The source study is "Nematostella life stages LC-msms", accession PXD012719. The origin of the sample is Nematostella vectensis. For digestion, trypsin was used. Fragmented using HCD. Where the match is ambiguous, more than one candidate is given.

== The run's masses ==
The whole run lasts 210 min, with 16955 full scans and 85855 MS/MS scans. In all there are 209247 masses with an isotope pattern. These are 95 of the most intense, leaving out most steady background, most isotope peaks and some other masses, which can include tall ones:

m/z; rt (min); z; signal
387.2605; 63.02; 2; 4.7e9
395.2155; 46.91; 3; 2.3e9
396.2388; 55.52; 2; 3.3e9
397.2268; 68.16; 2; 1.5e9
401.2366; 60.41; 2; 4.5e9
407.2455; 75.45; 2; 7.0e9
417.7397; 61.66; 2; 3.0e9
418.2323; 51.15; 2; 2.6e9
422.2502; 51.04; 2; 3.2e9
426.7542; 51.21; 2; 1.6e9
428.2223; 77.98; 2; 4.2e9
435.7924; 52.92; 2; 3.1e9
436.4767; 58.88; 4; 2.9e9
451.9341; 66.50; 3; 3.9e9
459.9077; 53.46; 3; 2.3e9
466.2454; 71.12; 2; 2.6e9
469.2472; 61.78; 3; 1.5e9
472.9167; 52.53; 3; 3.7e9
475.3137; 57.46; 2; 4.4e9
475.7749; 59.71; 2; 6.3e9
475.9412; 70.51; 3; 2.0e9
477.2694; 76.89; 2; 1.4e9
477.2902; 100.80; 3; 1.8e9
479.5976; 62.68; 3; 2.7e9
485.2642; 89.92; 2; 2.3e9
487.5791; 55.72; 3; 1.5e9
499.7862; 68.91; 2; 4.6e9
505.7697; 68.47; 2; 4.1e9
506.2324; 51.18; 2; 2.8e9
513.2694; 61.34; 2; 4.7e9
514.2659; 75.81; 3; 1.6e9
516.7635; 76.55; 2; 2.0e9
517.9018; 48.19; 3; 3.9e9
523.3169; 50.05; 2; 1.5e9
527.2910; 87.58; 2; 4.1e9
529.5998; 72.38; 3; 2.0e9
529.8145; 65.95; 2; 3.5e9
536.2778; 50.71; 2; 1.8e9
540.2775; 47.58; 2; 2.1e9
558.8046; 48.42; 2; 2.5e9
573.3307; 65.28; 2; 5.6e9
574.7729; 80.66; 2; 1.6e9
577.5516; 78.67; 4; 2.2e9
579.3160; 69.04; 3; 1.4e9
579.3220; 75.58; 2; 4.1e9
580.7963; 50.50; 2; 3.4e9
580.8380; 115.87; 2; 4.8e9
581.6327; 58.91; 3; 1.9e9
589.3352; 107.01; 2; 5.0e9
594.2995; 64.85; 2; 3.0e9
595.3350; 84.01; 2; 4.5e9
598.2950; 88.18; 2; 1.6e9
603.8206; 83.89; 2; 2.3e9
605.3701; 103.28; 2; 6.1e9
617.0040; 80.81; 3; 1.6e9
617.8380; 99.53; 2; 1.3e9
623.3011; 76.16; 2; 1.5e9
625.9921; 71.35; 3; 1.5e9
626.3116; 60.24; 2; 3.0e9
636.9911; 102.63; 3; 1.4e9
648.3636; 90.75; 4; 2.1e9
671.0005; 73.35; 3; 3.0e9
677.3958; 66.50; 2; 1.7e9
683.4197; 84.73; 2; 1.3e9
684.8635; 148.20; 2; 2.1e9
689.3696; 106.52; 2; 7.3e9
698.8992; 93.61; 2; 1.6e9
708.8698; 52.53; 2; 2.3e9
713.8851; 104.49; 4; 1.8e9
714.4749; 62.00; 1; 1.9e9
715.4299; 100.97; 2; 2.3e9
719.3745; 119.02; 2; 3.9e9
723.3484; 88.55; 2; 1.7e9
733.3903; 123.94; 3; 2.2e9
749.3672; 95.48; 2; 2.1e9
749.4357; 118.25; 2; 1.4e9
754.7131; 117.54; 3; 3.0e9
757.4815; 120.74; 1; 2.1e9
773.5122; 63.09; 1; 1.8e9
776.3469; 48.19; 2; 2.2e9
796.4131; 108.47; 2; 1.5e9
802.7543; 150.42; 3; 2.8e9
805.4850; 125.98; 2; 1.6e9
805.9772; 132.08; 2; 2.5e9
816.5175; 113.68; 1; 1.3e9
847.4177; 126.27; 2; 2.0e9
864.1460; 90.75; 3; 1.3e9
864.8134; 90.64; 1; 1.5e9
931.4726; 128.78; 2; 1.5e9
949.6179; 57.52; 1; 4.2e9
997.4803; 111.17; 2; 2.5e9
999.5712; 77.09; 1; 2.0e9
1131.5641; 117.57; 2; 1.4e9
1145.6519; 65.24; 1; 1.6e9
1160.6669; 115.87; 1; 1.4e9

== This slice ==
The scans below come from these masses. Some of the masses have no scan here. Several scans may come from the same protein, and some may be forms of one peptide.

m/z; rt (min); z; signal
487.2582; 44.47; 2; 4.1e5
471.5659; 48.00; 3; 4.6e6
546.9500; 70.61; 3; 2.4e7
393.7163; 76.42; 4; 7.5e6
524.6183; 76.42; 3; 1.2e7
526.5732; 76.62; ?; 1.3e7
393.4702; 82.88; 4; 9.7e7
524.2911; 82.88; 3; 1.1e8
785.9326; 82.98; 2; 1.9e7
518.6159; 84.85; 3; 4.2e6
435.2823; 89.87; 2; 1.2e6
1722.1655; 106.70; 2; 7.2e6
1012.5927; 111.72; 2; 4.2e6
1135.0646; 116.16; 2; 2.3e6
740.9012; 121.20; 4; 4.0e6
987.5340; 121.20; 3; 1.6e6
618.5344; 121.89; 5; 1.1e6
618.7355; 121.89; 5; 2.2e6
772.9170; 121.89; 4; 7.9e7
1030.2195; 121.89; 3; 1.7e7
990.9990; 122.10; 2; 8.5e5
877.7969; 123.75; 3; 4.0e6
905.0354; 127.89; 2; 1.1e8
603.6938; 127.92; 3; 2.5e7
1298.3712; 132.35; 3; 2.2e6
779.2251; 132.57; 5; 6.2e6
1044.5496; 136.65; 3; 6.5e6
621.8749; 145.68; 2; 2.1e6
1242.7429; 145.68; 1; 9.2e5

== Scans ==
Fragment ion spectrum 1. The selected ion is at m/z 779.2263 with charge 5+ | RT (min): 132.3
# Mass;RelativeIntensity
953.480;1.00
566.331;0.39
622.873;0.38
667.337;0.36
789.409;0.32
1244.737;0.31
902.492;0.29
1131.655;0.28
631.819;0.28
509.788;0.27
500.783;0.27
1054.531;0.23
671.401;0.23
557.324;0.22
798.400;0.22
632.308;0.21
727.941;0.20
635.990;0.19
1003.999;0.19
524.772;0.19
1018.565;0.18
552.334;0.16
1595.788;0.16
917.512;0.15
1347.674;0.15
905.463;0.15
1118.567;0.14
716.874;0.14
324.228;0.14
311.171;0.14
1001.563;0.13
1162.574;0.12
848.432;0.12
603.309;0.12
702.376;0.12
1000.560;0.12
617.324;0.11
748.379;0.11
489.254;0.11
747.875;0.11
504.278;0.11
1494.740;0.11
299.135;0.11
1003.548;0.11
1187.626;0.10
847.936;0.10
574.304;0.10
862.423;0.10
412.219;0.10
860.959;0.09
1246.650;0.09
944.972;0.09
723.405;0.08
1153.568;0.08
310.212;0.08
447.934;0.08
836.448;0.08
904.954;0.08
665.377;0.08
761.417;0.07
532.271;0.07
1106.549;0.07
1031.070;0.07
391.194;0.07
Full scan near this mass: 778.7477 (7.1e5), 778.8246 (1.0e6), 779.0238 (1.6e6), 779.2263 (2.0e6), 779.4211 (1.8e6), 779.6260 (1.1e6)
Top candidate: IPVIGGHSGVTILPLLSQTTPNVTFTQDELEKLTDR selected as M+2
How sure: 90%
Other possibilities: IPVIGGHSGVTILPLLSQ[Deamidated]TTPNVTFTQDELEKLTDR selected as M+1, probability 5%
The 1 Da shift has two readings: isotope or deamidation.
Source protein: Malate dehydrogenase (NEMVEDRAFT_v1g248519, A7T1J0)
Matched peaks (best match): 310.212 (b3) | 311.171 (int(PNV)) | 324.228 (int(ILP)) | 391.194 (y3) | 412.219 (int(TPNV)) | 500.783 (b11-H2O++) | 504.278 (y4) | 509.788 (b11++) | 557.324 (b12-H2O++) | 566.331 (b12++) | 622.873 (b13++) | 635.990 (y16+++) | 671.401 (b14++) | 727.941 (b15++) | 747.875 (y12++) | 748.379 (y12++ 13C) | 798.400 (y13++) | 847.936 (y14++) | 848.432 (y14++ 13C) | 904.954 (y15++) | 905.463 (y15++ 13C) | 917.512 (b10) | 944.972 (y16-NH3++) | 953.480 (y16++) | 1000.560 (b11-H2O) | 1001.563 (b11-H2O 13C) | 1003.548 (y8) | 1003.999 (y17++) | 1018.565 (b11) | 1054.531 (y18++) | 1118.567 (y9) | 1131.655 (b12) | 1153.568 (y20-NH3++) | 1244.737 (b13) | 1347.674 (y11) | 1494.740 (y12) | 1595.788 (y13)

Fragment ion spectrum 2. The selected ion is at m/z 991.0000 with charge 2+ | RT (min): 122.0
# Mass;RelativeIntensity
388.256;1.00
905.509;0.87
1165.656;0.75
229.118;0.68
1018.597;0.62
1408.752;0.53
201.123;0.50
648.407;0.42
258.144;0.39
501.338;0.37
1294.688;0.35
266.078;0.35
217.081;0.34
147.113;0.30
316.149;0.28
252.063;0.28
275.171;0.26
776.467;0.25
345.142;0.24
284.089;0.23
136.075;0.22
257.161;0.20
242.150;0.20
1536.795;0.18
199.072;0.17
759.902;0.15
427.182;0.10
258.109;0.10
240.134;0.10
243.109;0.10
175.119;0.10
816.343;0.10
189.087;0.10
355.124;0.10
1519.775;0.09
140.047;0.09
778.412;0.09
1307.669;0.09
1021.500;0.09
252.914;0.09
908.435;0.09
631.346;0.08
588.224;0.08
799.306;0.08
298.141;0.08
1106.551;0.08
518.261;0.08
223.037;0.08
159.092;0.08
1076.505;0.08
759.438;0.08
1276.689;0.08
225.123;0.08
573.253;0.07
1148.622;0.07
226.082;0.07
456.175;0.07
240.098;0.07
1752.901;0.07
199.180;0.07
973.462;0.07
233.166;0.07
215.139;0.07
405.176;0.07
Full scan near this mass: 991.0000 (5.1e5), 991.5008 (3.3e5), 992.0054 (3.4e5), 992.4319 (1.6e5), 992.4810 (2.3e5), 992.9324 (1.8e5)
Top candidate: VESEQNEFIEQFILQK
How sure: 99%
Source protein: Intraflagellar transport protein 20 homolog (NEMVEDRAFT_v1g244762, A7SER9)
Matched peaks: 147.113 (y1) | 189.087 (int(ES-CO)) | 199.072 (int(ES-H2O)) | 201.123 (a2) | 217.081 (int(ES)) | 229.118 (b2) | 240.098 (int(EQ-H2O)) | 242.150 (int(LQ)) | 243.109 (int(QN)) | 257.161 (y2-H2O) | 258.109 (int(EQ)) | 258.144 (y2-NH3) | 275.171 (y2) | 298.141 (b3-H2O) | 316.149 (b3) | 345.142 (int(SEQ)) | 388.256 (y3) | 405.176 (int(EQF)) | 427.182 (b4-H2O) | 501.338 (y4) | 518.261 (int(FIEQ)) | 573.253 (b5) | 648.407 (y5) | 759.438 (y6-NH3) | 759.902 (y12-H2O++) | 776.467 (y6) | 799.306 (b7-NH3) | 816.343 (b7) | 905.509 (y7) | 1018.597 (y8) | 1076.505 (b9) | 1148.622 (y9-NH3) | 1165.656 (y9) | 1276.689 (y10-H2O) | 1294.688 (y10) | 1408.752 (y11) | 1519.775 (y12-NH3) | 1536.795 (y12) | 1752.901 (y14)

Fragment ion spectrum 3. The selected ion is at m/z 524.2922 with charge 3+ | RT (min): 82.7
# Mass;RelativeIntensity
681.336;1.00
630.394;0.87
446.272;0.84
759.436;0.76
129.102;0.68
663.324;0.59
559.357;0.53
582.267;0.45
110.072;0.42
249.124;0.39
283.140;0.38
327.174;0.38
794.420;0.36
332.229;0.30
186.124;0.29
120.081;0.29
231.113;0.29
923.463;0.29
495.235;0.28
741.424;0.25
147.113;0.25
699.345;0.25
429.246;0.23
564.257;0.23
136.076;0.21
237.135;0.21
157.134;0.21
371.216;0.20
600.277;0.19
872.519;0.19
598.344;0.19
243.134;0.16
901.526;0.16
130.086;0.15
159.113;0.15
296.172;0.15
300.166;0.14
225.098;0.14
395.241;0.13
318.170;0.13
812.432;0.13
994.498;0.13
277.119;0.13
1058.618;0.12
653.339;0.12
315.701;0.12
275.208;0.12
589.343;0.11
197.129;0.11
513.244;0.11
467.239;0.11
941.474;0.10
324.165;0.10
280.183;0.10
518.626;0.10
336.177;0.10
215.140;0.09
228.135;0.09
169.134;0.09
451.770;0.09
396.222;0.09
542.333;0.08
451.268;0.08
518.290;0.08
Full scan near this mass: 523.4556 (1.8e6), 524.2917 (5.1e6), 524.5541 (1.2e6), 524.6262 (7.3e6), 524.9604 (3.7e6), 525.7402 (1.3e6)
Top candidate: EFVHSVIEALNGKK
How sure: 99%
Source protein: Malate dehydrogenase (NEMVEDRAFT_v1g248519, A7T1J0)
Matched peaks: 110.072 (immonium H) | 120.081 (immonium F) | 129.102 (y1-H2O) | 130.086 (y1-NH3) | 147.113 (y1) | 186.124 (int(GK)) | 215.140 (int(IE-CO)) | 225.098 (int(HS)) | 228.135 (int(LN)) | 237.135 (int(VH)) | 243.134 (int(IE)) | 249.124 (a2) | 275.208 (y2) | 277.119 (b2) | 280.183 (y5++) | 300.166 (int(NGK)) | 315.701 (y6++) | 324.165 (int(VHS)) | 332.229 (y3) | 371.216 (y7-H2O++) | 429.246 (y4-NH3) | 446.272 (y4) | 495.235 (b4-H2O) | 513.244 (b4) | 518.290 (precursor-H2O+++) | 518.626 (precursor-H2O+++ 13C) | 542.333 (y5-NH3) | 559.357 (y5) | 582.267 (b5-H2O) | 589.343 (y11-H2O++) | 598.344 (y11++) | 600.277 (b5) | 630.394 (y6) | 681.336 (b6-H2O) | 699.345 (b6) | 741.424 (y7-H2O) | 759.436 (y7) | 794.420 (b7-H2O) | 812.432 (b7) | 872.519 (y8) | 923.463 (b8-H2O) | 941.474 (b8) | 994.498 (b9-H2O) | 1058.618 (y10)

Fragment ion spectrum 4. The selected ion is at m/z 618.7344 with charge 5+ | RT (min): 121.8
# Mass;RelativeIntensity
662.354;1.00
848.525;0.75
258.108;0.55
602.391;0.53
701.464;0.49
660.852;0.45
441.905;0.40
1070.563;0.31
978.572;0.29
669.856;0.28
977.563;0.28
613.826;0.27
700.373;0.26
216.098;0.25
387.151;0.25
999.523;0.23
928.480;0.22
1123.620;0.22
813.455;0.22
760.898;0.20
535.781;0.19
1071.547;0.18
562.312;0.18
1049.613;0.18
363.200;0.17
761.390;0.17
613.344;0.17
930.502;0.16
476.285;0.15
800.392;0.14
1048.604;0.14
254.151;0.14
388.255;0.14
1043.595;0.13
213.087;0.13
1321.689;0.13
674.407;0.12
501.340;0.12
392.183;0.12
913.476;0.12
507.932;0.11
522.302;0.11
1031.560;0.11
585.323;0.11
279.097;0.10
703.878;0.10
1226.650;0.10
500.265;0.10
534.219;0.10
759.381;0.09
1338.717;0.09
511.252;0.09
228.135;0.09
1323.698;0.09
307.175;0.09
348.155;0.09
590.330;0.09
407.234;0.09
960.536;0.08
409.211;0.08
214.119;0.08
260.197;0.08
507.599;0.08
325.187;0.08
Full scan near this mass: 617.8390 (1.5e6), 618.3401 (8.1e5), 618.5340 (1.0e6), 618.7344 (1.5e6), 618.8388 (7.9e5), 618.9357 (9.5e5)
Top candidate: QSPLISHLALYDIVNTPGVAADLSHISTR selected as M+1
How sure: 95%
Source protein: Malate dehydrogenase (NEMVEDRAFT_v1g248519, A7T1J0)
Matched peaks: 214.119 (int(VN)) | 216.098 (b2) | 228.135 (int(GVA)) | 254.151 (int(PGV)) | 258.108 (int(AAD)) | 279.097 (int(YD)) | 307.175 (y5++) | 325.187 (int(PGVA)) | 363.200 (y3) | 392.183 (int(LYD)) | 407.234 (y7++) | 409.211 (b4-NH3) | 441.905 (y13+++) | 476.285 (y4) | 500.265 (y9++) | 511.252 (int(PGVAAD)) | 522.302 (b5-NH3) | 535.781 (y10++) | 585.323 (y11++) | 613.344 (y5) | 613.826 (y12++) | 660.852 (b12-H2O++) | 662.354 (y13++) | 669.856 (b12++) | 700.373 (y6) | 703.878 (y14-H2O++) | 760.898 (y15-H2O++) | 761.390 (y15-NH3++) | 813.455 (y7) | 928.480 (y8) | 930.502 (b9-NH3) | 999.523 (y9) | 1043.595 (b10-NH3) | 1070.563 (y10) | 1071.547 (y20++) | 1226.650 (y12) | 1321.689 (b12-NH3) | 1323.698 (y13) | 1338.717 (b12)

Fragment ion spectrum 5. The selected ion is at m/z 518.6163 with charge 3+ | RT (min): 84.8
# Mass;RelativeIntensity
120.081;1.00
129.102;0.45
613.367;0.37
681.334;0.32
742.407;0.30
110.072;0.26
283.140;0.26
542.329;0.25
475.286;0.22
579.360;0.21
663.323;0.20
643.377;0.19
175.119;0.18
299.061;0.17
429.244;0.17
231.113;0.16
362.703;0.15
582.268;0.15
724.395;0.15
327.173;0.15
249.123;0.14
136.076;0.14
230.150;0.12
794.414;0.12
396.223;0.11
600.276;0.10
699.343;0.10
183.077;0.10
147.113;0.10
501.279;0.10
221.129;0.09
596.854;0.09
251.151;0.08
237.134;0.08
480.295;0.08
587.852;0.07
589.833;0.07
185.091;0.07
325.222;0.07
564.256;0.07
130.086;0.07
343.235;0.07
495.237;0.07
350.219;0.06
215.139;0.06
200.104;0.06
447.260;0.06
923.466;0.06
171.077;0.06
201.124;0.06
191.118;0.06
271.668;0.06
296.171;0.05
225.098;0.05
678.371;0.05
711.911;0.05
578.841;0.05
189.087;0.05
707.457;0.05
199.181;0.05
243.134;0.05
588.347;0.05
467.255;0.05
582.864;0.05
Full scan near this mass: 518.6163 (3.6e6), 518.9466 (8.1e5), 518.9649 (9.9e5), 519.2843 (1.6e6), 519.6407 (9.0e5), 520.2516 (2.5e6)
Against scan 3, the neutral mass is about 17.03 Da lighter. The peaks in common include scan 3's b5, b6 and y1. Moved by the same mass, divided by the ion's charge: scan 3's y4 to 429.244, y5 to 542.329, y5++ to 271.668, y6 to 613.367, y7 to 742.407.
Top candidate: EFVHSVIEALN[Ammonia-loss]GKK
How sure: 70%
Other possibilities: something unlisted, probability 30%
Source protein: Malate dehydrogenase (NEMVEDRAFT_v1g248519, A7T1J0), if the peptide is right
Matched peaks: 110.072 (immonium H) | 120.081 (immonium F) | 129.102 (y1-H2O) | 130.086 (y1-NH3) | 147.113 (y1) | 215.139 (int(IE-CO)) | 225.098 (int(HS)) | 237.134 (int(VH)) | 243.134 (int(IE)) | 249.123 (a2) | 271.668 (y5++) | 283.140 (int(N[Ammonia-loss]GK)) | 362.703 (y7-H2O++) | 396.223 (int(LN[Ammonia-loss]GK)) | 429.244 (y4) | 495.237 (b4-H2O) | 542.329 (y5) | 582.268 (b5-H2O) | 589.833 (y11++) | 600.276 (b5) | 613.367 (y6) | 681.334 (b6-H2O) | 699.343 (b6) | 724.395 (y7-H2O) | 742.407 (y7) | 794.414 (b7-H2O) | 923.466 (b8-H2O)

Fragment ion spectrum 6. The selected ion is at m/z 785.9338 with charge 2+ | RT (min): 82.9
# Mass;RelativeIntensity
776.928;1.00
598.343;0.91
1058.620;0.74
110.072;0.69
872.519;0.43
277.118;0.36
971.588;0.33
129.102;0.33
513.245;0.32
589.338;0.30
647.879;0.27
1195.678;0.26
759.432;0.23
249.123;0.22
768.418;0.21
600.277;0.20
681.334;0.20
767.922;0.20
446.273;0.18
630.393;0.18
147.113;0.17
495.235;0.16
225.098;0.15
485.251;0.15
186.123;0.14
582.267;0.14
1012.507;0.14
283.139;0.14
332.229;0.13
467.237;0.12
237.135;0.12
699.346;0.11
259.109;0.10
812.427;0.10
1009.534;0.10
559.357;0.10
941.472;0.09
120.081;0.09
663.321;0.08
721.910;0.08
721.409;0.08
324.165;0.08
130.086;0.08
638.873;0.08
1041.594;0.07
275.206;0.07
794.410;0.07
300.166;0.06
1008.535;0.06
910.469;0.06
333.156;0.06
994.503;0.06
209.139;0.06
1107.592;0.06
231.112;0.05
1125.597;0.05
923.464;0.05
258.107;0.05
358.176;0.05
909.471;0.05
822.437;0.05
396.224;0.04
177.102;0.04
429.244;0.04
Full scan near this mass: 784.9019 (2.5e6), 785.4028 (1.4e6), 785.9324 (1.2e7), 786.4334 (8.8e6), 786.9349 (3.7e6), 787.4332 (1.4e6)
The same neutral mass as scan 3, in a different charge state and at about the same time. Shared peaks include scan 3's y3, y4, y5, y6, y7, y8, y10 and y11++.
Top candidate: EFVHSVIEALNGKK
How sure: 99%
Source protein: Malate dehydrogenase (NEMVEDRAFT_v1g248519, A7T1J0)
Matched peaks: 110.072 (immonium H) | 120.081 (immonium F) | 129.102 (y1-H2O) | 130.086 (y1-NH3) | 147.113 (y1) | 186.123 (int(GK)) | 209.139 (int(VH-CO)) | 225.098 (int(HS)) | 237.135 (int(VH)) | 249.123 (a2) | 259.109 (b2-H2O) | 275.206 (y2) | 277.118 (b2) | 300.166 (int(NGK)) | 324.165 (int(VHS)) | 332.229 (y3) | 358.176 (b3-H2O) | 429.244 (y4-NH3) | 446.273 (y4) | 485.251 (a4) | 495.235 (b4-H2O) | 513.245 (b4) | 559.357 (y5) | 582.267 (b5-H2O) | 589.338 (y11-H2O++) | 598.343 (y11++) | 600.277 (b5) | 630.393 (y6) | 638.873 (y12-H2O++) | 647.879 (y12++) | 681.334 (b6-H2O) | 699.346 (b6) | 721.409 (y13++) | 721.910 (y13++ 13C) | 759.432 (y7) | 776.928 (precursor-H2O++) | 812.427 (b7) | 872.519 (y8) | 923.464 (b8-H2O) | 941.472 (b8) | 971.588 (y9) | 994.503 (b9-H2O) | 1012.507 (b9) | 1041.594 (y10-NH3) | 1058.620 (y10) | 1107.592 (b10-H2O) | 1125.597 (b10) | 1195.678 (y11)

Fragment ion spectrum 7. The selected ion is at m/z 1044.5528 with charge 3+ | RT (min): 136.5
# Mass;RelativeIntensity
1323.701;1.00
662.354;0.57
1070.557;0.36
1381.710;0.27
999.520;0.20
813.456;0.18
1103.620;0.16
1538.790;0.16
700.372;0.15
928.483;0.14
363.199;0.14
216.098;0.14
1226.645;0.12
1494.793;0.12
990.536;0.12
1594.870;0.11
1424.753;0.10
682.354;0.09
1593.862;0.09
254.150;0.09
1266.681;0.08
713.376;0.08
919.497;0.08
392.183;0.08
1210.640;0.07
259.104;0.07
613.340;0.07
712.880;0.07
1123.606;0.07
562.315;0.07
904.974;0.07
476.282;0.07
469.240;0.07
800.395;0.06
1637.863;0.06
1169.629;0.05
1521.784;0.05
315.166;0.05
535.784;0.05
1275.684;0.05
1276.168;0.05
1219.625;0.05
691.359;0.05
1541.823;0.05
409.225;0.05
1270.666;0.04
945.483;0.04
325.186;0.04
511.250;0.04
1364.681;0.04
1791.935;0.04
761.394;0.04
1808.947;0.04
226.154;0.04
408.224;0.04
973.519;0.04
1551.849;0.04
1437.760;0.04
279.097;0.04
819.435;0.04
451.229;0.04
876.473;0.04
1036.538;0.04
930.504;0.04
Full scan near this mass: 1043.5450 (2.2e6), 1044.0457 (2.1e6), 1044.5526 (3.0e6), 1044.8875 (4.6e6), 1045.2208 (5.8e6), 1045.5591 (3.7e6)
Top candidate: [Carbamyl]-QSPLISHLALYDIVNTPGVAADLSHISTR
How sure: 65%
Other possibilities: something unlisted, probability 35%
Source protein: Malate dehydrogenase (NEMVEDRAFT_v1g248519, A7T1J0), if the peptide is right
Matched peaks: 216.098 (int(NT)) | 254.150 (int(PGV)) | 259.104 (b2) | 279.097 (int(YD)) | 315.166 (int(VNT)) | 325.186 (int(PGVA)) | 363.199 (y3) | 392.183 (int(LYD)) | 451.229 (b4-H2O) | 469.240 (b4) | 476.282 (y4) | 511.250 (int(PGVAAD)) | 535.784 (y10++) | 613.340 (y5) | 662.354 (y13++) | 691.359 (b12++) | 700.372 (y6) | 712.880 (y14++) | 713.376 (y14++ 13C) | 813.456 (y7) | 819.435 (y16++) | 904.974 (b16++) | 919.497 (b8) | 928.483 (y8) | 990.536 (b9) | 999.520 (y9) | 1070.557 (y10) | 1103.620 (b10) | 1169.629 (y11) | 1226.645 (y12) | 1266.681 (b11) | 1323.701 (y13) | 1364.681 (b12-NH3) | 1381.710 (b12) | 1424.753 (y14) | 1494.793 (b13) | 1538.790 (y15) | 1593.862 (b14) | 1594.870 (b14 13C) | 1637.863 (y16) | 1791.935 (b16-NH3) | 1808.947 (b16)

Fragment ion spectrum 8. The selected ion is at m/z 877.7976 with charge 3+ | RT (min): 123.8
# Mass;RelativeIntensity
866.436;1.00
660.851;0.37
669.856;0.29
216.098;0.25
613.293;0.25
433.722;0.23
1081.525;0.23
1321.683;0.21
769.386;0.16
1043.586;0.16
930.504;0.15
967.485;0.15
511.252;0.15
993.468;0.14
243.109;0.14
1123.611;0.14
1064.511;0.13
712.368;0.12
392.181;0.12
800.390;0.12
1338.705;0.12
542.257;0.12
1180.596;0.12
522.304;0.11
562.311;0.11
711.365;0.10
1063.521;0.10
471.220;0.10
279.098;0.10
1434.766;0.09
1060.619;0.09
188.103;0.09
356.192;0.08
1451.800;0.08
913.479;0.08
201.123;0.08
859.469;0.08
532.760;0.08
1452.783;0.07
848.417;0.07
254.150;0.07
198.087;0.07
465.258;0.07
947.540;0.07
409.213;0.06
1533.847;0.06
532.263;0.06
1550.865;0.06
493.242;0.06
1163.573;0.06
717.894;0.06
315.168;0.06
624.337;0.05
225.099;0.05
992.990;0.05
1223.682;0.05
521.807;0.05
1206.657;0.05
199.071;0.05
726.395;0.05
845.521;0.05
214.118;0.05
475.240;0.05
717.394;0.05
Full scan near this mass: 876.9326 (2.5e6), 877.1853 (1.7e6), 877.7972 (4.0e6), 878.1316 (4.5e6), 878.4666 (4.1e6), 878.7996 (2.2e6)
Top candidate: QSPLISHLALYDIVNTPGVAADLSH
How sure: 99%
Source protein: Malate dehydrogenase (NEMVEDRAFT_v1g248519, A7T1J0)
Matched peaks: 188.103 (a2) | 198.087 (b2-H2O) | 199.071 (b2-NH3) | 201.123 (int(IS)) | 214.118 (int(VN)) | 216.098 (b2) | 225.099 (y2-H2O) | 243.109 (y2) | 254.150 (int(PGV)) | 279.098 (int(YD)) | 315.168 (int(VNT)) | 356.192 (y3) | 392.181 (int(LYD)) | 409.213 (b4-NH3) | 433.722 (y9++) | 471.220 (y4) | 475.240 (y10-H2O++) | 511.252 (int(PGVAAD)) | 521.807 (b10-H2O++) | 532.263 (y11-H2O++) | 532.760 (y11-NH3++) | 542.257 (y5) | 613.293 (y6) | 660.851 (b12-H2O++) | 669.856 (b12++) | 712.368 (y7) | 717.394 (b13-H2O++) | 717.894 (b13-H2O++ 13C) | 726.395 (b13++) | 769.386 (y8) | 859.469 (b8-NH3) | 866.436 (y9) | 930.504 (b9-NH3) | 947.540 (b9) | 967.485 (y10) | 1043.586 (b10-NH3) | 1060.619 (b10) | 1063.521 (y11-H2O) | 1064.511 (y11-NH3) | 1081.525 (y11) | 1163.573 (y12-NH3) | 1180.596 (y12) | 1206.657 (b11-NH3) | 1223.682 (b11) | 1321.683 (b12-NH3) | 1338.705 (b12) | 1434.766 (b13-NH3) | 1451.800 (b13) | 1550.865 (b14)

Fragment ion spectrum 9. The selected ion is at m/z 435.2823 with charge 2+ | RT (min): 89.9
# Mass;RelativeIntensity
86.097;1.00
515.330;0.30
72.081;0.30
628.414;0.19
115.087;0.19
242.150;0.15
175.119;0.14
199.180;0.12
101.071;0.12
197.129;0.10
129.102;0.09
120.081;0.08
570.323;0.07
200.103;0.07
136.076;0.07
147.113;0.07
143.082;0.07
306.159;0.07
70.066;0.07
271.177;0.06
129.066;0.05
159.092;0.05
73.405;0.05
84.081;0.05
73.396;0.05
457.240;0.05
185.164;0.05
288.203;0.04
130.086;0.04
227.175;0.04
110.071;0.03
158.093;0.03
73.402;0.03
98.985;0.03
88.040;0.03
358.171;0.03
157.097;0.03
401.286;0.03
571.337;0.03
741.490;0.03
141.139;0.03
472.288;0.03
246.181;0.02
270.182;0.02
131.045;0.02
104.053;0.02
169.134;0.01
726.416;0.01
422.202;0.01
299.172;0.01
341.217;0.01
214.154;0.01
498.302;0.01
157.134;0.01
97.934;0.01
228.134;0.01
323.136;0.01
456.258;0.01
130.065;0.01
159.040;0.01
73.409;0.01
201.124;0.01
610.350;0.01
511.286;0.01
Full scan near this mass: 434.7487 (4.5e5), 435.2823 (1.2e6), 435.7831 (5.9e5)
Top candidate: GALINLLR
How sure: 95%
Source protein: Nucleolar GTP-binding protein 2 (NEMVEDRAFT_v1g104439, A7S4K1)
Matched peaks: 86.097 (immonium L/I) | 101.071 (a2) | 129.066 (b2) | 158.093 (y1-NH3) | 175.119 (y1) | 199.180 (int(LI-CO)) | 214.154 (a3) | 227.175 (int(LI)) | 228.134 (int(IN)) | 242.150 (b3) | 271.177 (y2-NH3) | 288.203 (y2) | 341.217 (int(LIN)) | 401.286 (y3) | 498.302 (y4-NH3) | 515.330 (y4) | 628.414 (y5)

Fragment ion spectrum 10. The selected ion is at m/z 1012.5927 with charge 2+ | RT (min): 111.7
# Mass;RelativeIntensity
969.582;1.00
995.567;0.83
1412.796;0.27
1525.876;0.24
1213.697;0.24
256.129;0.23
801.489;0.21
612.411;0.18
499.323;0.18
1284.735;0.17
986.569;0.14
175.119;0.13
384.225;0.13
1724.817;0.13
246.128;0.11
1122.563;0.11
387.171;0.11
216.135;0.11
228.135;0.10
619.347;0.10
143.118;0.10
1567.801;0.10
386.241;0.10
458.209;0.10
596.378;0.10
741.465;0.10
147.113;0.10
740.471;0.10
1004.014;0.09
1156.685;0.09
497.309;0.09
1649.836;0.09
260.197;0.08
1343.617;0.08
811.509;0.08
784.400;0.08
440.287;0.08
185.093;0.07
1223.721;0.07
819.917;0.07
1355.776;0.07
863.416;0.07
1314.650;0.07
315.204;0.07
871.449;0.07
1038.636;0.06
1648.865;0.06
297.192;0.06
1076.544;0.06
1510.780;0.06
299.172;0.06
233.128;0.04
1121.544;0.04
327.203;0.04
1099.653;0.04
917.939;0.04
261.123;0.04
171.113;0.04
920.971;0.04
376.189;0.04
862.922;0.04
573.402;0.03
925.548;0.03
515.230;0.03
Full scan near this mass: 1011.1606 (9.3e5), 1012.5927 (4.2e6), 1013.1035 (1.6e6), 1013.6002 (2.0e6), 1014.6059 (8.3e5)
Top candidate: SKVAILGAAGGIGQPMSLLLK
How sure: 90%
Source protein: Malate dehydrogenase (NEMVEDRAFT_v1g248519, A7T1J0)
Matched peaks: 147.113 (y1) | 216.135 (b2) | 228.135 (int(GGI)) | 260.197 (y2) | 297.192 (b3-H2O) | 299.172 (int(IGQ)) | 315.204 (b3) | 386.241 (b4) | 499.323 (b5) | 573.402 (y5) | 612.411 (b6) | 740.471 (b8) | 801.489 (y7) | 811.509 (b9) | 925.548 (b11) | 986.569 (y9) | 1038.636 (b12) | 1099.653 (y10) | 1156.685 (y11) | 1213.697 (y12) | 1223.721 (b14) | 1284.735 (y13) | 1355.776 (y14) | 1412.796 (y15) | 1525.876 (y16)

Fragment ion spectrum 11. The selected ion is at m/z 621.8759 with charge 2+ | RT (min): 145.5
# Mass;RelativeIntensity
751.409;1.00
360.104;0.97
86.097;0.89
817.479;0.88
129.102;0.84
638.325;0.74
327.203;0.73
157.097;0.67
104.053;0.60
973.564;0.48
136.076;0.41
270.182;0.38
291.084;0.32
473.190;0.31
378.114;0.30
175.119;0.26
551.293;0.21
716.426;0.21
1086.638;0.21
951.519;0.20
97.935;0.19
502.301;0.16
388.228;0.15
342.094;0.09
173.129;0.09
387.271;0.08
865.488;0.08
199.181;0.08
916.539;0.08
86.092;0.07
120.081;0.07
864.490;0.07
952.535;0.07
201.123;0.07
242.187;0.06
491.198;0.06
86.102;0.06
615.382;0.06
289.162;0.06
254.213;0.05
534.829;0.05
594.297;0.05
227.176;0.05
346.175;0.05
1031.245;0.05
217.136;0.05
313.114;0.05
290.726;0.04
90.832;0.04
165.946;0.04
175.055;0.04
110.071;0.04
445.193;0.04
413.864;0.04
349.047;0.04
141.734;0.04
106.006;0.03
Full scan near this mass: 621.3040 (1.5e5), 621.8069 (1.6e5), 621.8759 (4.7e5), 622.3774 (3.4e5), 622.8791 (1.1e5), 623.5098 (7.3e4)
Top candidate: [Carbamyl]-ILGVTTLDIVR
How sure: 85%
Other possibilities: something unlisted, probability 15%
Source protein: Malate dehydrogenase (NEMVEDRAFT_v1g248519, A7T1J0)
Matched peaks: 86.097 (immonium L/I) | 129.102 (a1) | 157.097 (b1) | 173.129 (int(VT-CO)) | 175.119 (y1) | 201.123 (int(VT)) | 242.187 (a2) | 270.182 (b2) | 327.203 (b3) | 387.271 (y3) | 502.301 (y4) | 534.829 (y10-H2O++) | 615.382 (y5) | 716.426 (y6) | 817.479 (y7) | 916.539 (y8) | 973.564 (y9) | 1086.638 (y10)

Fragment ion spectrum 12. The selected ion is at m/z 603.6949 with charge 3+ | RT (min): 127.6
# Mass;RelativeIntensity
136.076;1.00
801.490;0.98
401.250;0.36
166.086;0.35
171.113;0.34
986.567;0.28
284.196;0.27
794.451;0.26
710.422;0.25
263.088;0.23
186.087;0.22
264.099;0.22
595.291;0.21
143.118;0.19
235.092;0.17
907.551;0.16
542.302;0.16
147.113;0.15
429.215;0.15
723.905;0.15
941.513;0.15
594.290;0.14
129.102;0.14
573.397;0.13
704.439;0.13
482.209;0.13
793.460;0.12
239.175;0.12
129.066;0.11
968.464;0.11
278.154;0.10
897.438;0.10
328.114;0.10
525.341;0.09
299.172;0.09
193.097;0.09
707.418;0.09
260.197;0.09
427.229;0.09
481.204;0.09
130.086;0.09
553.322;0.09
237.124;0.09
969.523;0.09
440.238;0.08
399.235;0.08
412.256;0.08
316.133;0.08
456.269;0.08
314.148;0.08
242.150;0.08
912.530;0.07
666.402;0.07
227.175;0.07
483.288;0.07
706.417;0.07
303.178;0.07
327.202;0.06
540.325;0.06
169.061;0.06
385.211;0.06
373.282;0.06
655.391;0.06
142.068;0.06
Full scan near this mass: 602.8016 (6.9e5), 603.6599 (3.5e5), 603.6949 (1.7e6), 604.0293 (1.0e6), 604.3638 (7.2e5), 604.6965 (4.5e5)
Against scan 10, this peptide measures about 215.11 Da lighter. Recurring here: that scan's y1, y2, y5, y7 and y9.
Top candidate: VAILGAAGGIGQPMSLLLK
How sure: 99%
Source protein: Malate dehydrogenase (NEMVEDRAFT_v1g248519, A7T1J0)
Matched peaks: 129.102 (y1-H2O) | 130.086 (y1-NH3) | 143.118 (a2) | 147.113 (y1) | 171.113 (b2) | 186.087 (int(AGG)) | 242.150 (int(LGA)) | 260.197 (y2) | 284.196 (b3) | 299.172 (int(IGQ)) | 316.133 (int(PMS)) | 373.282 (y3) | 401.250 (y7++) | 429.215 (int(PMSL)) | 456.269 (y8-H2O++) | 525.341 (b6) | 542.302 (int(PMSLL)) | 573.397 (y5) | 704.439 (y6) | 710.422 (b9) | 801.490 (y7) | 912.530 (y8-NH3) | 986.567 (y9)

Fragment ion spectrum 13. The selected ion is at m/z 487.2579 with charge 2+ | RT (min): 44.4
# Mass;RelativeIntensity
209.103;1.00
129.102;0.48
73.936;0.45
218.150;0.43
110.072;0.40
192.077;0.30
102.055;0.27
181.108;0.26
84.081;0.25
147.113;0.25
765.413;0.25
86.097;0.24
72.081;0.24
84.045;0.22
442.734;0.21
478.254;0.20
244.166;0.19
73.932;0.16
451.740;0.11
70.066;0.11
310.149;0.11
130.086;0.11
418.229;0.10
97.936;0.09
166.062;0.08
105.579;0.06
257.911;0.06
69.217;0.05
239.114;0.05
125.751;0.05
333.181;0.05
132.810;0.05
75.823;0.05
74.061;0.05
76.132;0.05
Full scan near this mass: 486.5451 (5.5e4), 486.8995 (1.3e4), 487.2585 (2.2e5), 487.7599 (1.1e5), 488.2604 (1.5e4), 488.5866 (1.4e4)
Top candidate: AHTFVAEAK
How sure: 95%
Source protein: Malate dehydrogenase (NEMVEDRAFT_v1g248519, A7T1J0)
Matched peaks: 72.081 (immonium V) | 74.061 (immonium T) | 84.045 (immonium E-H2O) | 84.081 (immonium K-NH3) | 102.055 (immonium E) | 110.072 (immonium H) | 129.102 (y1-H2O) | 130.086 (y1-NH3) | 147.113 (y1) | 181.108 (a2) | 209.103 (b2) | 218.150 (y2) | 239.114 (int(HT)) | 310.149 (b3) | 418.229 (y4) | 442.734 (y8-H2O++) | 451.740 (y8++) | 478.254 (precursor-H2O++) | 765.413 (y7)

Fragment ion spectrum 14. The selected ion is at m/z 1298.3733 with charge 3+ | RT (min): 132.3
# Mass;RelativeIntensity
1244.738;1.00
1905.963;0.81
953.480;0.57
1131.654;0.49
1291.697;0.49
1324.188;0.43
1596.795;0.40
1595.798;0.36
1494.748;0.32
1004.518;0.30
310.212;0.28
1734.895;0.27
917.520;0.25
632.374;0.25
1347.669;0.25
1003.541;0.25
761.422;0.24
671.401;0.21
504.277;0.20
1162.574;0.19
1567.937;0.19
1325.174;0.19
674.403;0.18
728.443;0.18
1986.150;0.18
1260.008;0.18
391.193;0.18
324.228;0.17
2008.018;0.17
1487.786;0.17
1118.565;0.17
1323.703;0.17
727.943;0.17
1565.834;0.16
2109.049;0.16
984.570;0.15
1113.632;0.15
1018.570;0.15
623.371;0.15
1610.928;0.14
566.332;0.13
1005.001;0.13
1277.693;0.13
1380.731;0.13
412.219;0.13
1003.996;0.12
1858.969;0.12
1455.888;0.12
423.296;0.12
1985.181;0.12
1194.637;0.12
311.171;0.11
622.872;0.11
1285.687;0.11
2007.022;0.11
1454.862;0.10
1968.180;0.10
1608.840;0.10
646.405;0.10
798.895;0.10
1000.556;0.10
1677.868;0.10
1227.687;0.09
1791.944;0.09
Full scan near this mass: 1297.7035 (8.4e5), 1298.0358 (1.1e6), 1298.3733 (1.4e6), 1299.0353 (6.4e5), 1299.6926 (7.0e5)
Top candidate: IPVIGGHSGVTILPLLSQ[Deamidated]TTPNVTFTQDELEKLTDR selected as M+2
How sure: 90%
Source protein: Malate dehydrogenase (NEMVEDRAFT_v1g248519, A7T1J0)
Matched peaks: 310.212 (b3) | 311.171 (int(PNV)) | 324.228 (int(ILP)) | 391.193 (y3) | 412.219 (int(TPNV)) | 423.296 (b4) | 504.277 (y4) | 566.332 (b12++) | 622.872 (b13++) | 623.371 (b13++ 13C) | 632.374 (y5) | 646.405 (a7) | 671.401 (b14++) | 674.403 (b7) | 727.943 (b15++) | 728.443 (b15++ 13C) | 761.422 (b8) | 917.520 (b10) | 953.480 (y16++) | 984.570 (b20-H2O++) | 1000.556 (b11-H2O) | 1003.541 (y8) | 1003.996 (y17++) | 1018.570 (b11) | 1113.632 (b12-H2O) | 1118.565 (y9) | 1131.654 (b12) | 1162.574 (y20++) | 1194.637 (y33+++) | 1244.738 (b13) | 1260.008 (y35+++) | 1291.697 (precursor-H2O+++) | 1324.188 (y23++) | 1347.669 (y11) | 1380.731 (y24++) | 1454.862 (b15) | 1487.786 (y26++) | 1494.748 (y12) | 1565.834 (b30++) | 1567.937 (b16) | 1595.798 (y13) | 1596.795 (y13 13C) | 1677.868 (y30++) | 1734.895 (y32++) | 1858.969 (b35++) | 1905.963 (y16) | 1986.150 (b20) | 2007.022 (y17) | 2008.018 (y17 13C)

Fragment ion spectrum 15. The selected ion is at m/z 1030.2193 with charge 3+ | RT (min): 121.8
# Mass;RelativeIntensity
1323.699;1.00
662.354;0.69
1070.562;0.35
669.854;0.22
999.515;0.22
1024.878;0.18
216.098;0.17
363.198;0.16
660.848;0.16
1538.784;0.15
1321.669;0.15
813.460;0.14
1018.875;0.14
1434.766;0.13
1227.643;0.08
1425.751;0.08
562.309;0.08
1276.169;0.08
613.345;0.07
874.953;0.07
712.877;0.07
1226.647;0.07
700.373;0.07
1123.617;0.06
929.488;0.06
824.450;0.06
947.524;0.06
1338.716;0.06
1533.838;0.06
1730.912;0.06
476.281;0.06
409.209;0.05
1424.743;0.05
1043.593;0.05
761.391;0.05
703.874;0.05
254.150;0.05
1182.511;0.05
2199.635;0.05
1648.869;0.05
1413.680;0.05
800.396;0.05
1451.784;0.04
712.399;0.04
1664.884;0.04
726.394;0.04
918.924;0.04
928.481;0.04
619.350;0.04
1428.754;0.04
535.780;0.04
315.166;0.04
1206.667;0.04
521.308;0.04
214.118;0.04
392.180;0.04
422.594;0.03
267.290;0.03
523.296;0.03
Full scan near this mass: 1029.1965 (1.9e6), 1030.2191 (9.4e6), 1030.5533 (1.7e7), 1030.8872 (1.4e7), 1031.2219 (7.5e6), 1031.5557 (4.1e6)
Relative to scan 8, the neutral mass is about 457.27 Da heavier. Recurring here: that scan's b2, b9, b12, b12++, b13 and b13++. Shifted by that mass: scan 8's y2 to 700.373 (y6 here), y3 to 813.460 (y7 here), y4 to 928.481 (y8 here), y5 to 999.515 (y9 here), y6 to 1070.562 (y10 here).
Top candidate: QSPLISHLALYDIVNTPGVAADLSHISTR
How sure: 99%
Source protein: Malate dehydrogenase (NEMVEDRAFT_v1g248519, A7T1J0)
Matched peaks: 214.118 (int(VN)) | 216.098 (b2) | 254.150 (int(PGV)) | 315.166 (int(VNT)) | 363.198 (y3) | 392.180 (int(LYD)) | 409.209 (b4-NH3) | 476.281 (y4) | 521.308 (b5-H2O) | 535.780 (y10++) | 613.345 (y5) | 660.848 (b12-H2O++) | 662.354 (y13++) | 669.854 (b12++) | 700.373 (y6) | 703.874 (y14-H2O++) | 712.877 (y14++) | 726.394 (b13++) | 761.391 (y15-NH3++) | 813.460 (y7) | 824.450 (b15-NH3++) | 874.953 (b16-NH3++) | 928.481 (y8) | 947.524 (b9) | 999.515 (y9) | 1043.593 (b10-NH3) | 1070.562 (y10) | 1226.647 (y12) | 1227.643 (y12 13C) | 1321.669 (b12-NH3) | 1323.699 (y13) | 1338.716 (b12) | 1424.743 (y14) | 1425.751 (y14 13C) | 1428.754 (y27-NH3++) | 1434.766 (b13-NH3) | 1451.784 (b13) | 1533.838 (b14-NH3) | 1538.784 (y15) | 1664.884 (b15)

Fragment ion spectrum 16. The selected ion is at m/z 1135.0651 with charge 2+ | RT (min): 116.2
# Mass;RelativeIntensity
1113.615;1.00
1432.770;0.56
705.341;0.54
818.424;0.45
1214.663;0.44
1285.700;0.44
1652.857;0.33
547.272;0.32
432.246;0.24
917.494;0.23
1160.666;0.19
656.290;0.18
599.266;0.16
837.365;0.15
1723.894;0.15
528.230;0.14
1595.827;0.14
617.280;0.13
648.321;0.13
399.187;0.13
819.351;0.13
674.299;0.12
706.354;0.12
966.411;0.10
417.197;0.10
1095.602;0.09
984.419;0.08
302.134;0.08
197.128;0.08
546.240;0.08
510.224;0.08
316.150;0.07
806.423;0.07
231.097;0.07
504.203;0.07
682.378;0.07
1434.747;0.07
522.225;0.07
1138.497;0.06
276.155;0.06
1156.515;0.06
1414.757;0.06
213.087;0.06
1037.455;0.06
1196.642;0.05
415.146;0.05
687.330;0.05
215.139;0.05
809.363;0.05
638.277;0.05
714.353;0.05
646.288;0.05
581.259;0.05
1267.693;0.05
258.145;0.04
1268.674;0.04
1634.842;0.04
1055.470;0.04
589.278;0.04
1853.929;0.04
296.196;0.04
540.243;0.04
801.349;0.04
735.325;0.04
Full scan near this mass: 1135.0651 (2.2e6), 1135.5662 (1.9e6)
Top candidate: SDLTEAGYFATPVVLGTN[Deamidated]GVEK
How sure: 99%
Source protein: Malate dehydrogenase (NEMVEDRAFT_v1g248519, A7T1J0)
Matched peaks: 197.128 (int(PV)) | 213.087 (int(TE-H2O)) | 215.139 (int(LT)) | 231.097 (int(TE)) | 258.145 (y2-H2O) | 276.155 (y2) | 296.196 (int(PVV)) | 302.134 (int(TEA)) | 316.150 (b3) | 399.187 (b4-H2O) | 417.197 (b4) | 432.246 (y4) | 528.230 (b5-H2O) | 546.240 (b5) | 547.272 (y5) | 599.266 (b6-H2O) | 617.280 (b6) | 648.321 (y6) | 656.290 (b7-H2O) | 674.299 (b7) | 687.330 (y7-H2O) | 705.341 (y7) | 809.363 (a8) | 818.424 (y8) | 819.351 (b8-H2O) | 837.365 (b8) | 917.494 (y9) | 1037.455 (b10-H2O) | 1055.470 (b10) | 1095.602 (y11-H2O) | 1113.615 (y11) | 1138.497 (b11-H2O) | 1156.515 (b11) | 1196.642 (y12-H2O) | 1214.663 (y12) | 1267.693 (y13-H2O) | 1268.674 (y13-NH3) | 1285.700 (y13) | 1414.757 (y14-H2O) | 1432.770 (y14) | 1595.827 (y15) | 1634.842 (y16-H2O) | 1652.857 (y16) | 1723.894 (y17)

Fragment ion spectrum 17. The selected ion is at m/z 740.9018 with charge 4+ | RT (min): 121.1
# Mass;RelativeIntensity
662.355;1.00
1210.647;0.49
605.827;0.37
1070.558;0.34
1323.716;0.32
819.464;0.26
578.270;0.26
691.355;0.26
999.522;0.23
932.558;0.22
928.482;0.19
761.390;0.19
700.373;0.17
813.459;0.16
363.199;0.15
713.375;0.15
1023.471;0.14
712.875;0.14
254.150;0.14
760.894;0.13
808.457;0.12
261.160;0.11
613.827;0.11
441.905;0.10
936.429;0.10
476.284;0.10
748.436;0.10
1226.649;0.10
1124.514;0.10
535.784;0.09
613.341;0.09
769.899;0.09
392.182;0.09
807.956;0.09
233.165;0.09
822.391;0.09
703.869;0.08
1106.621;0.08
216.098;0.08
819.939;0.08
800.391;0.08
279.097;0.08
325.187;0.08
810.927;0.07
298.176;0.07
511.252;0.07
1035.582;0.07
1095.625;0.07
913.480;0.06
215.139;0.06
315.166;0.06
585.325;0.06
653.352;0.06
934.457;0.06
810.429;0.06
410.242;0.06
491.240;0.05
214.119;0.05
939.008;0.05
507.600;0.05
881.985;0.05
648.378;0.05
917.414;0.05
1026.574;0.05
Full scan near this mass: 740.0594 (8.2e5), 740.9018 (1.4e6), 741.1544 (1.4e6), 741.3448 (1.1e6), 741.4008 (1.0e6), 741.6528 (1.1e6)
Compared with scan 15, this peptide measures about 128.06 Da lighter. Recurring here: scan 15's y7, y8, y9, y10, y10++, y12, y13++ and y14++. Moved by the same mass, divided by the ion's charge: scan 15's b9 to 819.464 (b8 here), b12 to 1210.647 (b11 here), b12++ to 605.827 (b11++ here).
Top candidate: SPLISHLALYDIVNTPGVAADLSHISTR
How sure: 99%
Source protein: Malate dehydrogenase (NEMVEDRAFT_v1g248519, A7T1J0)
Matched peaks: 214.119 (int(VN)) | 216.098 (int(NT)) | 254.150 (int(PGV)) | 279.097 (int(YD)) | 298.176 (b3) | 315.166 (int(VNT)) | 325.187 (int(PGVA)) | 363.199 (y3) | 392.182 (int(LYD)) | 410.242 (b8++) | 441.905 (y13+++) | 476.284 (y4) | 511.252 (int(PGVAAD)) | 535.784 (y10++) | 605.827 (b11++) | 613.341 (y5) | 613.827 (y12++) | 662.355 (y13++) | 700.373 (y6) | 703.869 (y14-H2O++) | 712.875 (y14++) | 713.375 (y14++ 13C) | 748.436 (b7) | 760.894 (y15-H2O++) | 761.390 (y15-NH3++) | 769.899 (y15++) | 813.459 (y7) | 819.464 (b8) | 928.482 (y8) | 932.558 (b9) | 999.522 (y9) | 1070.558 (y10) | 1095.625 (b10) | 1210.647 (b11) | 1226.649 (y12)

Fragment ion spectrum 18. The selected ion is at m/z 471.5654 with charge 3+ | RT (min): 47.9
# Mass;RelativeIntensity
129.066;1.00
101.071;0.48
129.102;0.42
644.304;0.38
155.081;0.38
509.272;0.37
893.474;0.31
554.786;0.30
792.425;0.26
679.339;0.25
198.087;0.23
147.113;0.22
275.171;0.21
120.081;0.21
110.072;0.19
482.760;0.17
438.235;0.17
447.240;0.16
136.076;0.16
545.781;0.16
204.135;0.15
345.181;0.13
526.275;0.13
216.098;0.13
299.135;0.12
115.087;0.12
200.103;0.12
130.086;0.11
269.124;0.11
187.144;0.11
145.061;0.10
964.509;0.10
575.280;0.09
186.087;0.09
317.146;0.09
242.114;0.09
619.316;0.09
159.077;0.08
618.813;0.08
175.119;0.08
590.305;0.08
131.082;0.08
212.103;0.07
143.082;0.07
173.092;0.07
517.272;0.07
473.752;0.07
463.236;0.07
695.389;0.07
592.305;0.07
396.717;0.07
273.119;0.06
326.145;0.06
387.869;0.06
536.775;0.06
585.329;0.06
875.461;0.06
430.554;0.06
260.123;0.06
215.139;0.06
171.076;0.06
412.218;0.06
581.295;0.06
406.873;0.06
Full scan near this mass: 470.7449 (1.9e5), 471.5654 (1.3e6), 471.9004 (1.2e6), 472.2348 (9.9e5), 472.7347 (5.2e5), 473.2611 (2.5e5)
Top candidate: AGAGSATLSM[Carbamidomethyl]AYAGK
How sure: 45%
Other possibilities: [Carbamidomethyl]-AGAGSATLSMAYAGK, probability 5%; something unlisted, probability 50%
Same sequence; the site is what is uncertain.
Source protein: Malate dehydrogenase (NEMVEDRAFT_v1g248519, A7T1J0), if the peptide is right
Matched peaks (best match): 101.071 (a2) | 129.066 (b2) | 129.102 (y1-H2O) | 130.086 (y1-NH3) | 136.076 (immonium Y) | 147.113 (y1) | 186.087 (int(GAG)) | 198.087 (int(AGS-H2O)) | 200.103 (b3) | 204.135 (y2) | 216.098 (int(AGS)) | 242.114 (int(SAT-H2O)) | 260.123 (int(SAT)) | 273.119 (int(GAGS)) | 275.171 (y3) | 317.146 (int(GSAT)) | 326.145 (b5-H2O) | 438.235 (y4) | 509.272 (y5)

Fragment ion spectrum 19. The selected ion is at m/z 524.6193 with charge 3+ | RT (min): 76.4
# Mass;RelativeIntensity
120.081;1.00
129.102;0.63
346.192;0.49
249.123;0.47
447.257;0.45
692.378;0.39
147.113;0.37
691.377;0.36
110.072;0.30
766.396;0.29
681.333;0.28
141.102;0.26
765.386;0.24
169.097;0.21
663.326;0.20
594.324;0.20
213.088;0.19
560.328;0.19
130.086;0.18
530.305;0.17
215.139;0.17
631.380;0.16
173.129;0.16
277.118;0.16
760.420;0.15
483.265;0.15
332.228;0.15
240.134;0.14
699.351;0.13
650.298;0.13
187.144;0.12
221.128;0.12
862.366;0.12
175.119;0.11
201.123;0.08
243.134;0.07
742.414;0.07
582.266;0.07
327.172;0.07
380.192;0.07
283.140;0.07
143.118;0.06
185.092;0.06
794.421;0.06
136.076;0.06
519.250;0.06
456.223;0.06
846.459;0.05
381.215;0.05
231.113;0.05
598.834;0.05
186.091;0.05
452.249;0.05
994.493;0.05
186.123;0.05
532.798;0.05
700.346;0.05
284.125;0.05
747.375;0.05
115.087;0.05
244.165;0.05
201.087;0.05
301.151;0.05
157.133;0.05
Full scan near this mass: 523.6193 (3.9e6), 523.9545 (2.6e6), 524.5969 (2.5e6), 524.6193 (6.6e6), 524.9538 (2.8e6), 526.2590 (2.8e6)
Compared with scan 3, this peptide measures about 0.98 Da heavier. Recurring here: that scan's b2, b6, y1 and y3. Shifted by that mass, divided by the ion's charge: scan 3's y4 to 447.257, y6 to 631.380, y7 to 760.420, y11++ to 598.834.
Top candidate: EFVHSVIEALN[Deamidated]GKK
How sure: 99%
Source protein: Malate dehydrogenase (NEMVEDRAFT_v1g248519, A7T1J0)
Matched peaks: 110.072 (immonium H) | 120.081 (immonium F) | 129.102 (y1-H2O) | 130.086 (y1-NH3) | 147.113 (y1) | 186.123 (int(GK)) | 201.087 (int(EA)) | 215.139 (int(IE-CO)) | 243.134 (int(IE)) | 249.123 (a2) | 277.118 (b2) | 301.151 (int(N[Deamidated]GK)) | 332.228 (y3) | 447.257 (y4) | 530.305 (y10++) | 582.266 (b5-H2O) | 598.834 (y11++) | 631.380 (y6) | 681.333 (b6-H2O) | 699.351 (b6) | 742.414 (y7-H2O) | 760.420 (y7) | 794.421 (b7-H2O) | 994.493 (b9-H2O)

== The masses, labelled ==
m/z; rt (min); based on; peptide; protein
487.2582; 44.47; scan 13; AHTFVAEAK; Malate dehydrogenase (A7T1J0)
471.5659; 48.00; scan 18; AGAGSATLSM[Carbamidomethyl]AYAGK (only a guess); Malate dehydrogenase (A7T1J0), if the peptide is right
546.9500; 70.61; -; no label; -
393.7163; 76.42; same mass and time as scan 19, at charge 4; EFVHSVIEALN[Deamidated]GKK; Malate dehydrogenase (A7T1J0)
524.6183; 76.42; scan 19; EFVHSVIEALN[Deamidated]GKK; Malate dehydrogenase (A7T1J0)
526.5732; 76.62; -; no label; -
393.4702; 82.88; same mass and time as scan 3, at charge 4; EFVHSVIEALNGKK; Malate dehydrogenase (A7T1J0)
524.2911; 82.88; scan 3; EFVHSVIEALNGKK; Malate dehydrogenase (A7T1J0)
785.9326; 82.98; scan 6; EFVHSVIEALNGKK; Malate dehydrogenase (A7T1J0)
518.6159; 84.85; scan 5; EFVHSVIEALN[Ammonia-loss]GKK (uncertain); Malate dehydrogenase (A7T1J0), if the peptide is right
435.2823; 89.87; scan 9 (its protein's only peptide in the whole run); GALINLLR; Nucleolar GTP-binding protein 2 (A7S4K1) (rests on one peptide)
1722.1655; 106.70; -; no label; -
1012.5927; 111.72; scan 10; SKVAILGAAGGIGQPMSLLLK; Malate dehydrogenase (A7T1J0)
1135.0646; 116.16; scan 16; SDLTEAGYFATPVVLGTN[Deamidated]GVEK; Malate dehydrogenase (A7T1J0)
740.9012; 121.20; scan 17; SPLISHLALYDIVNTPGVAADLSHISTR; Malate dehydrogenase (A7T1J0)
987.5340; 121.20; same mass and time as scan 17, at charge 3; SPLISHLALYDIVNTPGVAADLSHISTR; Malate dehydrogenase (A7T1J0)
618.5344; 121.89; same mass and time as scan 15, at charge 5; QSPLISHLALYDIVNTPGVAADLSHISTR; Malate dehydrogenase (A7T1J0)
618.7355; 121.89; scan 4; QSPLISHLALYDIVNTPGVAADLSHISTR selected as M+1; Malate dehydrogenase (A7T1J0)
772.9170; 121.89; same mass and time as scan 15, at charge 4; QSPLISHLALYDIVNTPGVAADLSHISTR; Malate dehydrogenase (A7T1J0)
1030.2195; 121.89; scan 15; QSPLISHLALYDIVNTPGVAADLSHISTR; Malate dehydrogenase (A7T1J0)
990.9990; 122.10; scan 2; VESEQNEFIEQFILQK; Intraflagellar transport protein 20 homolog (A7SER9)
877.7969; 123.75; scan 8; QSPLISHLALYDIVNTPGVAADLSH; Malate dehydrogenase (A7T1J0)
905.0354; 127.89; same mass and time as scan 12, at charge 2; VAILGAAGGIGQPMSLLLK; Malate dehydrogenase (A7T1J0)
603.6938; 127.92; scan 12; VAILGAAGGIGQPMSLLLK; Malate dehydrogenase (A7T1J0)
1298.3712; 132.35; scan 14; IPVIGGHSGVTILPLLSQ[Deamidated]TTPNVTFTQDELEKLTDR selected as M+2; Malate dehydrogenase (A7T1J0)
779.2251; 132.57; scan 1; IPVIGGHSGVTILPLLSQTTPNVTFTQDELEKLTDR selected as M+2; Malate dehydrogenase (A7T1J0)
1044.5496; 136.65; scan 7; [Carbamyl]-QSPLISHLALYDIVNTPGVAADLSHISTR (uncertain); Malate dehydrogenase (A7T1J0), if the peptide is right
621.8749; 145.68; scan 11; [Carbamyl]-ILGVTTLDIVR; Malate dehydrogenase (A7T1J0)
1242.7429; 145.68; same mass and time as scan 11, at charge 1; [Carbamyl]-ILGVTTLDIVR; Malate dehydrogenase (A7T1J0)

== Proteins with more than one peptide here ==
- Scans 1, 3, 4, 6, 8, 10, 11, 12, 13, 14, 15, 16, 17 and 19: 10 peptides of Malate dehydrogenase (NEMVEDRAFT_v1g248519, A7T1J0). These scans cover residues 30-79, 171-190, 199-234, 262-275 and 285-306 of its 341 residues. Scans 5, 7 and 18 may belong here too.